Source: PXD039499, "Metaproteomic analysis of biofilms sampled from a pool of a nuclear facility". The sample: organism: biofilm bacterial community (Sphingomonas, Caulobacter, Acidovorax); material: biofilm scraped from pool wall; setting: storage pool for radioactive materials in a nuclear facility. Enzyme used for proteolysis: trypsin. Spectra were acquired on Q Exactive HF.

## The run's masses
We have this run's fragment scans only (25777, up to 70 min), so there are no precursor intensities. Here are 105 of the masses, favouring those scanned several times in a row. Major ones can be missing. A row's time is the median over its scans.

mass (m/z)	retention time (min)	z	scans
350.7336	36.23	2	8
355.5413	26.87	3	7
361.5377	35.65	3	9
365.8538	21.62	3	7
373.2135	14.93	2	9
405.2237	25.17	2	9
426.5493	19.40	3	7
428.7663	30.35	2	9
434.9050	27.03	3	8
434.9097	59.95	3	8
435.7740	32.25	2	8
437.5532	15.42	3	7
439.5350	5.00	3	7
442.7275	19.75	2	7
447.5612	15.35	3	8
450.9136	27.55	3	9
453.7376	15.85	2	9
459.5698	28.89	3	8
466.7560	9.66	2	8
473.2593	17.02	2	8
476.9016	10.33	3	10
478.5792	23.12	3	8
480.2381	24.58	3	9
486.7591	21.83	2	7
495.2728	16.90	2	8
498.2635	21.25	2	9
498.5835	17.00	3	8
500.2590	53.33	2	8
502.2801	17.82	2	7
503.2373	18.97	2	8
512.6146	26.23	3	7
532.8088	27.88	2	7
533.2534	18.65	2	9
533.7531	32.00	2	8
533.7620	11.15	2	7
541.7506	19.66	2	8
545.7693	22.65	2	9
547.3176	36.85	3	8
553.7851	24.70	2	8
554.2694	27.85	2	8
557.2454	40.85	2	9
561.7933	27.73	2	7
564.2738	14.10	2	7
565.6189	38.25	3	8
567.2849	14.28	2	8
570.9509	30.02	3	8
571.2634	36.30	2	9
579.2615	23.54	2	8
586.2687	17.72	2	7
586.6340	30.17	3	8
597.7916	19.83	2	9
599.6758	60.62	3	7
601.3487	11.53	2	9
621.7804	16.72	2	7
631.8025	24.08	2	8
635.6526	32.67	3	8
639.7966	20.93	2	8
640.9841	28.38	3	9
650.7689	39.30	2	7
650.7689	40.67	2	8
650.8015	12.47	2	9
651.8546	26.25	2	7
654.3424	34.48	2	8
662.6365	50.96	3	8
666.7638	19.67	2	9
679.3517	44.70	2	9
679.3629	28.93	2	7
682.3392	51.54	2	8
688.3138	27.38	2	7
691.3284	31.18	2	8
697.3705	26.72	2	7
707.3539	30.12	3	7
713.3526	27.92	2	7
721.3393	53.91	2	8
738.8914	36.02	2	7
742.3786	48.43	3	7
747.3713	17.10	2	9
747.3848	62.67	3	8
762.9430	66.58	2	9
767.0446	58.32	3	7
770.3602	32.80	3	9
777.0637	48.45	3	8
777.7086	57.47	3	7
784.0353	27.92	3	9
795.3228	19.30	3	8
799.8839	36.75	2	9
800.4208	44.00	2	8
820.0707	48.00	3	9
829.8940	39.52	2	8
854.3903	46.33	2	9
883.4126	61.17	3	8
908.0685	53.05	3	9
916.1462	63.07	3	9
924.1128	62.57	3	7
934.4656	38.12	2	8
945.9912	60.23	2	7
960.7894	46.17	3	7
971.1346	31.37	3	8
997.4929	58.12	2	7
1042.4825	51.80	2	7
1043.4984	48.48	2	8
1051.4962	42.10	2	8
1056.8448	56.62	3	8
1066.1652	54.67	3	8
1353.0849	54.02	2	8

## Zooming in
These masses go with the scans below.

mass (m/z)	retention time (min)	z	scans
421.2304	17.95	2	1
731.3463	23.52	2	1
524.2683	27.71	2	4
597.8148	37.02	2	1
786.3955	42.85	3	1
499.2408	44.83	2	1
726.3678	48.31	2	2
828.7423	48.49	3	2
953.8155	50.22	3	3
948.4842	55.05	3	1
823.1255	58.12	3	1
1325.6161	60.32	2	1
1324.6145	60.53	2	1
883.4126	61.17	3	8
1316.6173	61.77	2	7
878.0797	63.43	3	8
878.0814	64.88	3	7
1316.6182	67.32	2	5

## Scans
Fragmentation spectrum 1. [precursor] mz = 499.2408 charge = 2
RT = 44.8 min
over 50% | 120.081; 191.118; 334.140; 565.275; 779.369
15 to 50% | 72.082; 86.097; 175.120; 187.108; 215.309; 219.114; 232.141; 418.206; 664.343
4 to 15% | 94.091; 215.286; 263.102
Rank 1: AFDVFGEGR
Probability: 99%
Peak labels: [(72.082, "imm(V)"), (120.081, "imm(F)"), (175.120, "y1"), (191.118, "a2"), (219.114, "b2"), (232.141, "y2"), (263.102, "internal FD"), (334.140, "b3"), (418.206, "y4"), (565.275, "y5"), (664.343, "y6"), (779.369, "y7")]

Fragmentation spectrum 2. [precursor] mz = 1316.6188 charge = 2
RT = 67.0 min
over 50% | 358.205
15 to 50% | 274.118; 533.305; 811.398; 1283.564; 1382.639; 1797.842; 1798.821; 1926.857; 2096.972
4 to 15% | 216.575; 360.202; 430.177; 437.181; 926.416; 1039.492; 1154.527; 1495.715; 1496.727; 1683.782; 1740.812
Rank 1: SWYVGIEGGGMIVEDIDYDVTGTR
Probability: 99%
Peak labels: [(274.118, "b2"), (437.181, "b3"), (533.305, "y5"), (811.398, "y7"), (926.416, "y8"), (1039.492, "y9"), (1154.527, "y10"), (1283.564, "y11"), (1382.639, "y12"), (1495.715, "y13"), (1496.727, "y13 iso1"), (1683.782, "y15"), (1740.812, "y16"), (1797.842, "y17"), (1926.857, "y18"), (2096.972, "y20")]

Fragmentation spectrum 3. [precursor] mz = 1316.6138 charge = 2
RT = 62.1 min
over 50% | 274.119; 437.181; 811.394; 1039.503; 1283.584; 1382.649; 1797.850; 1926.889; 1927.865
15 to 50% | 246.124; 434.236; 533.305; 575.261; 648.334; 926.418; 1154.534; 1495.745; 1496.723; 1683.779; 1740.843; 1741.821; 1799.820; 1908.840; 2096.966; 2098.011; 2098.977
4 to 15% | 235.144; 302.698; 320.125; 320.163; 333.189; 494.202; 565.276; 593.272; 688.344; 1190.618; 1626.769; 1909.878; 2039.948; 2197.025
The same precursor as scan 2, but 5 min earlier. The peaks in common include scan 2's y11, y12, y13, y15, y16, y17, y18 and y20.
Rank 1: SWYVGIEGGGMIVEDIDYDVTGTR
Probability: 99%
Peak labels: [(246.124, "a2"), (274.119, "b2"), (320.163, "internal YVG"), (333.189, "y3"), (434.236, "y4"), (437.181, "b3"), (533.305, "y5"), (565.276, "a5"), (575.261, "b5-H2O"), (593.272, "b5"), (648.334, "y6"), (688.344, "b6-H2O"), (811.394, "y7"), (926.418, "y8"), (1039.503, "y9"), (1154.534, "y10"), (1283.584, "y11"), (1382.649, "y12"), (1495.745, "y13"), (1626.769, "y14"), (1683.779, "y15"), (1740.843, "y16"), (1797.850, "y17"), (1908.840, "y18-H2O"), (1909.878, "y18-NH3"), (1926.889, "y18"), (2039.948, "y19"), (2096.966, "y20")]

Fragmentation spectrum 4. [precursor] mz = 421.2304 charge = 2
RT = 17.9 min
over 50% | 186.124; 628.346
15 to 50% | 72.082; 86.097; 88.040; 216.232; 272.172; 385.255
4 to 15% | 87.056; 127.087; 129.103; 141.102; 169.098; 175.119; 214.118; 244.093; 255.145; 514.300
Rank 1: NVNEIPR
Probability: 99%
Peak labels: [(72.082, "imm(V)"), (86.097, "imm(L/I)"), (87.056, "a1"), (175.119, "y1"), (186.124, "a2"), (214.118, "b2"), (244.093, "internal NE"), (255.145, "y2-NH3"), (272.172, "y2"), (385.255, "y3"), (514.300, "y4"), (628.346, "y5")]

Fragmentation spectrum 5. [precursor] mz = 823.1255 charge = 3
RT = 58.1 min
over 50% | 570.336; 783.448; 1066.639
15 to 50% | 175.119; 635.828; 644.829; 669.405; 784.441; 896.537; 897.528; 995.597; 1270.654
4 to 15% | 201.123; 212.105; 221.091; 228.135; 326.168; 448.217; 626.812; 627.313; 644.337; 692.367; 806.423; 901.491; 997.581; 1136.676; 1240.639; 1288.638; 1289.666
Rank 1: YGLNPVGTVGTQTIAVLNVPVAQR
Probability: 99%
Peak labels: [(175.119, "y1"), (201.123, "internal TV"), (212.105, "internal NP"), (221.091, "b2"), (228.135, "internal LN"), (448.217, "b4"), (570.336, "y5"), (627.313, "b6-NH3"), (644.337, "b6"), (669.405, "y6"), (783.448, "y7"), (896.537, "y8"), (901.491, "b9"), (995.597, "y9"), (1066.639, "y10"), (1270.654, "b13-H2O"), (1288.638, "b13")]

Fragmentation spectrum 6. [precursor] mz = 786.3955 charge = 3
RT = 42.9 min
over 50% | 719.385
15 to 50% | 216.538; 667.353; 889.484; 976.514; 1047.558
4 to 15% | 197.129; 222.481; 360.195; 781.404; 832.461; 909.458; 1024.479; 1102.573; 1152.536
Rank 1: RYFSINQDQSAASGLPVYNAR
Probability: 99%
Peak labels: [(197.129, "internal PV"), (360.195, "y3"), (667.353, "b5"), (719.385, "y6"), (781.404, "b6"), (832.461, "y7"), (889.484, "y8"), (909.458, "b7"), (976.514, "y9"), (1024.479, "b8"), (1047.558, "y10"), (1152.536, "b9")]

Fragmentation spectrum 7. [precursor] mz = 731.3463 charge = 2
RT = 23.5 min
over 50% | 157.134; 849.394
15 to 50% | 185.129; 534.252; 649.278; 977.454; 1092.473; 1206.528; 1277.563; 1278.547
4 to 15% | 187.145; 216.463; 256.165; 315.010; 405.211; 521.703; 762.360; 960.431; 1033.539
Rank 1: AIANDQSLDETER
Probability: 99%
Peak labels: [(157.134, "a2"), (185.129, "b2"), (256.165, "b3"), (405.211, "y3"), (534.252, "y4"), (649.278, "y5"), (762.360, "y6"), (849.394, "y7"), (960.431, "y8-NH3"), (977.454, "y8"), (1092.473, "y9"), (1206.528, "y10"), (1277.563, "y11")]

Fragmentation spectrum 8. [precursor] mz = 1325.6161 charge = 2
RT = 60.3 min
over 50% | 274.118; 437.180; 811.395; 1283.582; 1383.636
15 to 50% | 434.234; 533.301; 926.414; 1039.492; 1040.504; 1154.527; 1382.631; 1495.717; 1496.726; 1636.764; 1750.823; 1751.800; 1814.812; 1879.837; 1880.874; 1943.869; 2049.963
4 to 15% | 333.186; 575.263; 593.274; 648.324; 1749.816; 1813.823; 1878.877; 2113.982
Rank 1: SWYVGIEGGGM[+15.9949]IVEDIDYDVTGTR via the M+2 peak
Probability: 99%
Peak labels: [(274.118, "b2"), (333.186, "y3"), (434.234, "y4"), (437.180, "b3"), (533.301, "y5"), (575.263, "b5-H2O"), (593.274, "b5"), (648.324, "y6"), (811.395, "y7"), (926.414, "y8"), (1039.492, "y9"), (1040.504, "y9 iso1"), (1154.527, "y10"), (1283.582, "y11"), (1382.631, "y12"), (1383.636, "y12 iso1"), (1495.717, "y13"), (1496.726, "y13 iso1"), (1749.816, "y17-CH4SO"), (1750.823, "y17-CH4SO iso1"), (1813.823, "y17"), (1814.812, "y17 iso1")]

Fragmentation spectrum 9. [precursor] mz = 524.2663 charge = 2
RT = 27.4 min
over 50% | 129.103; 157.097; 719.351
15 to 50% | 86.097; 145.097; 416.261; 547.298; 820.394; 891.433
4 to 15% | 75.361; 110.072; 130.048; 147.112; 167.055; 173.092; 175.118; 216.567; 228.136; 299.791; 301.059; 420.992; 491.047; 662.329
Rank 1: GVATGDMGIAR
Probability: 99%
Peak labels: [(86.097, "imm(L/I)"), (129.103, "a2"), (145.097, "internal AT-CO"), (157.097, "b2"), (173.092, "internal AT"), (175.118, "y1"), (228.136, "b3"), (416.261, "y4"), (547.298, "y5"), (662.329, "y6"), (719.351, "y7"), (820.394, "y8"), (891.433, "y9")]

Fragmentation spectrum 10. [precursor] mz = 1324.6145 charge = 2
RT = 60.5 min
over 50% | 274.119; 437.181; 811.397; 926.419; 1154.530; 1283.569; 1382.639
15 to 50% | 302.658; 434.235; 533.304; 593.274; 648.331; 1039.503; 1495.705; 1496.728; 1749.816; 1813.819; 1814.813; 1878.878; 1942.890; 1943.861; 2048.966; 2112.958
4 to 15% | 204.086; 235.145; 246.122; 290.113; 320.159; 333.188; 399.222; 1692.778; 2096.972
Against scan 2, this peptide measures about 15.99 Da heavier. Recurring here: that scan's y5, y7, y8, y9, y10, y11, y12 and y13. Shifted by that mass: scan 2's y17 to 1813.819, y18 to 1942.890, y20 to 2112.958.
Rank 1: SWYVGIEGGGM[+15.9949]IVEDIDYDVTGTR
Probability: 99%
Peak labels: [(246.122, "a2"), (274.119, "b2"), (320.159, "internal YVG"), (333.188, "y3"), (399.222, "internal VGIE"), (434.235, "y4"), (437.181, "b3"), (533.304, "y5"), (593.274, "b5"), (648.331, "y6"), (811.397, "y7"), (926.419, "y8"), (1039.503, "y9"), (1154.530, "y10"), (1283.569, "y11"), (1382.639, "y12"), (1495.705, "y13"), (1749.816, "y17-CH4SO"), (1813.819, "y17"), (1814.813, "y17 iso1"), (1878.878, "y18-CH4SO"), (1942.890, "y18"), (2048.966, "y20-CH4SO"), (2112.958, "y20")]

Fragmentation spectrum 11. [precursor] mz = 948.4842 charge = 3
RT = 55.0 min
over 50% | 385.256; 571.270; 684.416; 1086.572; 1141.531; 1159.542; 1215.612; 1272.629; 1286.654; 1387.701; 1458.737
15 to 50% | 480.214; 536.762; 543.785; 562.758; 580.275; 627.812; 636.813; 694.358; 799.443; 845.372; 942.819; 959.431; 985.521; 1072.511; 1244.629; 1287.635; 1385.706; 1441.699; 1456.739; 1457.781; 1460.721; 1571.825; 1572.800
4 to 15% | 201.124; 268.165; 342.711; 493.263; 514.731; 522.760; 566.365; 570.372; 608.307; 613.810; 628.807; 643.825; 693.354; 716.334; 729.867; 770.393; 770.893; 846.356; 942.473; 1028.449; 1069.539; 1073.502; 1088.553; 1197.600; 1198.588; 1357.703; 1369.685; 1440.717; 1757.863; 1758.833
Rank 1: IADRMEENLSLLATAETWDNGKPIR
Probability: 99%
Peak labels: [(201.124, "internal LS"), (342.711, "y6²⁺"), (385.256, "y3"), (480.214, "b8²⁺"), (493.263, "y8²⁺"), (536.762, "b9²⁺"), (543.785, "y9²⁺"), (570.372, "y5"), (571.270, "b10-H2O²⁺"), (580.275, "b10²⁺"), (608.307, "y10²⁺"), (627.812, "b11-H2O²⁺"), (636.813, "b11²⁺"), (643.825, "y11²⁺"), (684.416, "y6"), (693.354, "b12²⁺"), (694.358, "y12²⁺"), (716.334, "b6"), (729.867, "y13²⁺"), (770.393, "b14-H2O²⁺"), (770.893, "b14-NH3²⁺"), (799.443, "y7"), (845.372, "b7"), (942.473, "precursor-H2O³⁺"), (942.819, "precursor-NH3³⁺"), (959.431, "b8"), (985.521, "y8"), (1069.539, "y9-NH3"), (1072.511, "b9"), (1086.572, "y9"), (1141.531, "b10-H2O"), (1159.542, "b10"), (1197.600, "y10-H2O"), (1198.588, "y10-NH3"), (1215.612, "y10"), (1244.629, "a11"), (1272.629, "b11"), (1286.654, "y11"), (1369.685, "y12-H2O"), (1385.706, "b12"), (1387.701, "y12"), (1440.717, "y13-H2O"), (1441.699, "y13-NH3"), (1456.739, "b13"), (1458.737, "y13"), (1571.825, "y14"), (1757.863, "b16")]

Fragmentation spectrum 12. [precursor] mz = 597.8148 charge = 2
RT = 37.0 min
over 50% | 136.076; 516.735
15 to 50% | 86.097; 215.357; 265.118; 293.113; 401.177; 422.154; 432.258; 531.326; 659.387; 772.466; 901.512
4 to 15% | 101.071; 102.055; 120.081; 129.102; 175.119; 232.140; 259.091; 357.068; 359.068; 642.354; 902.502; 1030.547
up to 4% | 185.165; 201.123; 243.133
Rank 1: no confident match
Part of the spectrum fits: YEELQVTVGR, 2+, precursor 597.31. Ions: y1 175.119, y2 232.140, b2 293.113, b3 422.154, y4 432.258, y5 531.326, y6 659.387, y7 772.466, y8 901.512, y9 1030.547

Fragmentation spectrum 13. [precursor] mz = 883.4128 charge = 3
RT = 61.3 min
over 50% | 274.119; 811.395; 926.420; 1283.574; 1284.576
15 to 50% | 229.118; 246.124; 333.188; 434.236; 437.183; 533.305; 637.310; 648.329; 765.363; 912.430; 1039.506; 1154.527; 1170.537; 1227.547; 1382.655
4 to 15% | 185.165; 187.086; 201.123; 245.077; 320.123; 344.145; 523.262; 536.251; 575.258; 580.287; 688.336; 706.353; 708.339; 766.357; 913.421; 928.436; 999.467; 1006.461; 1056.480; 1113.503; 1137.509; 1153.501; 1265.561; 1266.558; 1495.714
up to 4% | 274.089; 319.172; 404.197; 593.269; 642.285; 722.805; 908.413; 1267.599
The same neutral mass as scan 10, at another charge. Shared peaks include that scan's y6, y7, y8, y9, y10, y11, y12 and y13.
Rank 1: SWYVGIEGGGM[+15.9949]IVEDIDYDVTGTR
Probability: 99%
Peak labels: [(201.123, "internal VT"), (229.118, "internal VE"), (245.077, "internal ED"), (246.124, "a2"), (274.119, "b2"), (333.188, "y3"), (344.145, "internal VED"), (434.236, "y4"), (437.183, "b3"), (533.305, "y5"), (536.251, "b4"), (575.258, "b5-H2O"), (593.269, "b5"), (642.285, "y11²⁺"), (648.329, "y6"), (688.336, "b6-H2O"), (706.353, "b6"), (811.395, "y7"), (908.413, "y8-H2O"), (926.420, "y8"), (1006.461, "b10"), (1039.506, "y9"), (1137.509, "y10-NH3"), (1153.501, "b11"), (1154.527, "y10"), (1265.561, "y11-H2O"), (1266.558, "y11-H2O iso1"), (1283.574, "y11"), (1284.576, "y11 iso1"), (1382.655, "y12"), (1495.714, "y13")]

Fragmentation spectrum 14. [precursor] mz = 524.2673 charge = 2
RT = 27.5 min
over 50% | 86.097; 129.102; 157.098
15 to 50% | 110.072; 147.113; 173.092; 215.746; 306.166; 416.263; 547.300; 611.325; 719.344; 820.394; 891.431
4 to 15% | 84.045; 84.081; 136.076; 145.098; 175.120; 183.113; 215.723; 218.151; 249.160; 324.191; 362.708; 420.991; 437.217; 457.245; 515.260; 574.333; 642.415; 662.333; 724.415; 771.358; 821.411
Same precursor as scan 9 and at about the same time. Recurring here: that scan's b2, y1, y4, y5, y6, y7, y8 and y9.
Rank 1: GVATGDMGIAR
Probability: 99%
Peak labels: [(86.097, "imm(L/I)"), (129.102, "a2"), (145.098, "internal AT-CO"), (157.098, "b2"), (173.092, "internal AT"), (175.120, "y1"), (416.263, "y4"), (437.217, "y9-H2O²⁺"), (515.260, "precursor-H2O²⁺"), (547.300, "y5"), (662.333, "y6"), (719.344, "y7"), (820.394, "y8"), (891.431, "y9")]

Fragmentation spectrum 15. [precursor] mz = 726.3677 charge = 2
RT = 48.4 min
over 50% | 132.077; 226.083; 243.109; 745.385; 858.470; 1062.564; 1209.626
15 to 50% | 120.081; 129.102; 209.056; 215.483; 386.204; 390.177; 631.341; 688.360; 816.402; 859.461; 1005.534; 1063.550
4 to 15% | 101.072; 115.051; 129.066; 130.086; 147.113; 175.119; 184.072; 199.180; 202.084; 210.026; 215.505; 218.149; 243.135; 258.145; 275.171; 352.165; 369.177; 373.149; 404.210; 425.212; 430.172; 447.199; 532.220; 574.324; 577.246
Rank 1: NQFGFLGGGGIEQK
Probability: 99%
Peak labels: [(101.072, "imm(Q)"), (115.051, "internal GG"), (120.081, "imm(F)"), (129.102, "y1-H2O"), (130.086, "y1-NH3"), (147.113, "y1"), (226.083, "b2-NH3"), (243.109, "b2"), (243.135, "internal IE"), (258.145, "y2-NH3"), (275.171, "y2"), (352.165, "internal FGF"), (373.149, "b3-NH3"), (386.204, "y3-H2O"), (390.177, "b3"), (404.210, "y3"), (430.172, "b4-NH3"), (447.199, "b4"), (574.324, "y5"), (577.246, "b5-NH3"), (631.341, "y6"), (688.360, "y7"), (745.385, "y8"), (858.470, "y9"), (1005.534, "y10"), (1062.564, "y11"), (1209.626, "y12")]

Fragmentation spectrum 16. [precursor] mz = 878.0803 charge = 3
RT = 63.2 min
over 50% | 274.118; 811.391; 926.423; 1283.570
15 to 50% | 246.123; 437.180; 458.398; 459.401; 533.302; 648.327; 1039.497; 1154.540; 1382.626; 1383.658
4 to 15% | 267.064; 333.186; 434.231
The same neutral mass as scan 2, at another charge, but 4 min earlier. The peaks in common include scan 2's b3, y5, y7, y8, y9, y10, y11 and y12.
Rank 1: SWYVGIEGGGMIVEDIDYDVTGTR
Probability: 99%
Peak labels: [(246.123, "a2"), (274.118, "b2"), (333.186, "y3"), (434.231, "y4"), (437.180, "b3"), (533.302, "y5"), (648.327, "y6"), (811.391, "y7"), (926.423, "y8"), (1039.497, "y9"), (1154.540, "y10"), (1283.570, "y11"), (1382.626, "y12")]

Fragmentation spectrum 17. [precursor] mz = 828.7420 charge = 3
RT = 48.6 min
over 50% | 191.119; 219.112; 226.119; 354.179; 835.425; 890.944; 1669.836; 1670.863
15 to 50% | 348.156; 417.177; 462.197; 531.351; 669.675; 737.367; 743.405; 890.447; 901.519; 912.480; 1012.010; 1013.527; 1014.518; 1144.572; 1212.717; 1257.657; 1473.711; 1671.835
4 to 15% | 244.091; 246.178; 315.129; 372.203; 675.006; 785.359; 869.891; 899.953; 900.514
Rank 1: FAENPQQPVSELMTHEDLATVK
Probability: 99%
Peak labels: [(191.119, "a2"), (219.112, "b2"), (226.119, "internal PQ"), (244.091, "internal EN"), (246.178, "y2"), (315.129, "internal AEN"), (348.156, "b3"), (354.179, "internal PQQ"), (462.197, "b4"), (531.351, "y5"), (737.367, "y13²⁺"), (835.425, "y15²⁺"), (890.447, "y16-H2O²⁺"), (890.944, "y16-NH3²⁺"), (912.480, "y8"), (1012.010, "y18²⁺"), (1013.527, "y9"), (1144.572, "y10"), (1257.657, "y11"), (1473.711, "y13"), (1669.836, "y15")]

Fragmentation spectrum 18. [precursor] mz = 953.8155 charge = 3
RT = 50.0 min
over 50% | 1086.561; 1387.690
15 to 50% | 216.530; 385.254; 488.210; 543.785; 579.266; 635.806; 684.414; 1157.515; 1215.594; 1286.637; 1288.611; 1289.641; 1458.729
Compared with scan 11, the neutral mass is about 15.99 Da heavier. The peaks in common include scan 11's y3, y6, y9, y9²⁺, y10, y11, y12 and y13. Moved by the same mass, divided by the ion's charge: that scan's b8²⁺ to 488.210, b11 to 1288.611.
Rank 1: IADRM[+15.9949]EENLSLLATAETWDNGKPIR
Probability: 90%
Peak labels: [(385.254, "y3"), (488.210, "b8²⁺"), (543.785, "y9²⁺"), (579.266, "b10-H2O²⁺"), (635.806, "b11-H2O²⁺"), (684.414, "y6"), (1086.561, "y9"), (1157.515, "b10-H2O"), (1215.594, "y10"), (1286.637, "y11"), (1288.611, "b11"), (1387.690, "y12"), (1458.729, "y13")]

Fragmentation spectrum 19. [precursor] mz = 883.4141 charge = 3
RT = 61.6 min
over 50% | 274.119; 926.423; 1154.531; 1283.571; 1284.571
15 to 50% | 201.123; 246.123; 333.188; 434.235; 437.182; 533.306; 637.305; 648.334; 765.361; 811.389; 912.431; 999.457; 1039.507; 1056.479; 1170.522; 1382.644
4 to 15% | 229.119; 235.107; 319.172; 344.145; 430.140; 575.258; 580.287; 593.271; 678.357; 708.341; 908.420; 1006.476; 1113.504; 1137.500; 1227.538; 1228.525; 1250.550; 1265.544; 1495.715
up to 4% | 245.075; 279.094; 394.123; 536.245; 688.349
The same precursor as scan 13 and at about the same time. The peaks in common include scan 13's y6, y7, y8, y9, y10, y11, y12 and y13.
Rank 1: SWYVGIEGGGM[+15.9949]IVEDIDYDVTGTR
Probability: 99%
Peak labels: [(201.123, "internal VT"), (229.119, "internal VE"), (245.075, "internal ED"), (246.123, "a2"), (274.119, "b2"), (333.188, "y3"), (344.145, "internal VED"), (394.123, "internal DYD"), (434.235, "y4"), (437.182, "b3"), (533.306, "y5"), (536.245, "b4"), (575.258, "b5-H2O"), (593.271, "b5"), (648.334, "y6"), (688.349, "b6-H2O"), (811.389, "y7"), (908.420, "y8-H2O"), (926.423, "y8"), (1006.476, "b10"), (1039.507, "y9"), (1137.500, "y10-NH3"), (1154.531, "y10"), (1283.571, "y11"), (1284.571, "y11 iso1"), (1382.644, "y12"), (1495.715, "y13")]

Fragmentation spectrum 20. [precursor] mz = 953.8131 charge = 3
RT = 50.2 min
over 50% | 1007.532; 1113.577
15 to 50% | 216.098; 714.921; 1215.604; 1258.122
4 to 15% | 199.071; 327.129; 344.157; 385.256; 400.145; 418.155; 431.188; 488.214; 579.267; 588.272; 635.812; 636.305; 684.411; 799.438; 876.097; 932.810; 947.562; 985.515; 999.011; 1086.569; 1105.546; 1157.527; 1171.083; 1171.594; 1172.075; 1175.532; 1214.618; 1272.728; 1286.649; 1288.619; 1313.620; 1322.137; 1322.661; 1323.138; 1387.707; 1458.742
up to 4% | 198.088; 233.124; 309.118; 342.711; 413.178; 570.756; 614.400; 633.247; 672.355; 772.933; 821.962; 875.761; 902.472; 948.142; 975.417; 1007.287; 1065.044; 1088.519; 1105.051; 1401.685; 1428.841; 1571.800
The same precursor as scan 18 and at about the same time. Shared peaks include that scan's b11, y3, y6, y9, y10, y11, y12 and y13.
Rank 1: IADRM[+15.9949]EENLSLLATAETWDNGKPIR
Probability: 99%
Peak labels: [(342.711, "y6²⁺"), (385.256, "y3"), (431.188, "b7²⁺"), (488.214, "b8²⁺"), (579.267, "b10-H2O²⁺"), (588.272, "b10²⁺"), (635.812, "b11-H2O²⁺"), (636.305, "b11-NH3²⁺"), (684.411, "y6"), (799.438, "y7"), (948.142, "precursor-NH3³⁺"), (975.417, "b8"), (985.515, "y8"), (1086.569, "y9"), (1088.519, "b9"), (1157.527, "b10-H2O"), (1175.532, "b10"), (1215.604, "y10"), (1286.649, "y11"), (1288.619, "b11"), (1387.707, "y12"), (1401.685, "b12"), (1458.742, "y13"), (1571.800, "y14")]
Probably mixed in: SQQSSDPDPNC[+57.0215]VDRPVEGYLAVAVVR, 3+, precursor 953.46. Ions: b2 216.098, b3 344.157, y6 614.400, b6 633.247, y9 947.562, y12 1272.728

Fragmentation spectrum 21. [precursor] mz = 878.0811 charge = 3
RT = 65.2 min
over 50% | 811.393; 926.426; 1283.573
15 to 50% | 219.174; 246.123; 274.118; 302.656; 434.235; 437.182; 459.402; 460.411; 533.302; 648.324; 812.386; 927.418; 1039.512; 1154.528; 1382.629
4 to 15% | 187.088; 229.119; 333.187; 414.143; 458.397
Same neutral mass as scan 2, at another charge, but 2 min earlier. Recurring here: scan 2's b3, y5, y7, y8, y9, y10, y11 and y12.
Rank 1: SWYVGIEGGGMIVEDIDYDVTGTR
Probability: 99%
Peak labels: [(229.119, "internal VE"), (246.123, "a2"), (274.118, "b2"), (333.187, "y3"), (434.235, "y4"), (437.182, "b3"), (533.302, "y5"), (648.324, "y6"), (811.393, "y7"), (926.426, "y8"), (1039.512, "y9"), (1154.528, "y10"), (1283.573, "y11"), (1382.629, "y12")]

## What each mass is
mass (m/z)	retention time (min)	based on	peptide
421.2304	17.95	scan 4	NVNEIPR
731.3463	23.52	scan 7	AIANDQSLDETER
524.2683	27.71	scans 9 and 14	GVATGDMGIAR
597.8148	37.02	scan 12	unlabelled
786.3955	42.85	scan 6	RYFSINQDQSAASGLPVYNAR
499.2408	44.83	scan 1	AFDVFGEGR
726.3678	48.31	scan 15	NQFGFLGGGGIEQK
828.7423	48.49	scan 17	FAENPQQPVSELMTHEDLATVK
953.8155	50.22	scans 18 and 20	IADRM[+15.9949]EENLSLLATAETWDNGKPIR
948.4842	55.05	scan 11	IADRMEENLSLLATAETWDNGKPIR
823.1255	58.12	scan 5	YGLNPVGTVGTQTIAVLNVPVAQR
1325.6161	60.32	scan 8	SWYVGIEGGGM[+15.9949]IVEDIDYDVTGTR via the M+2 peak
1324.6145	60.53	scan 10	SWYVGIEGGGM[+15.9949]IVEDIDYDVTGTR
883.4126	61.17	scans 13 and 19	SWYVGIEGGGM[+15.9949]IVEDIDYDVTGTR
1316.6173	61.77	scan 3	SWYVGIEGGGMIVEDIDYDVTGTR
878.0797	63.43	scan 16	SWYVGIEGGGMIVEDIDYDVTGTR
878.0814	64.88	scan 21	SWYVGIEGGGMIVEDIDYDVTGTR
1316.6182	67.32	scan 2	SWYVGIEGGGMIVEDIDYDVTGTR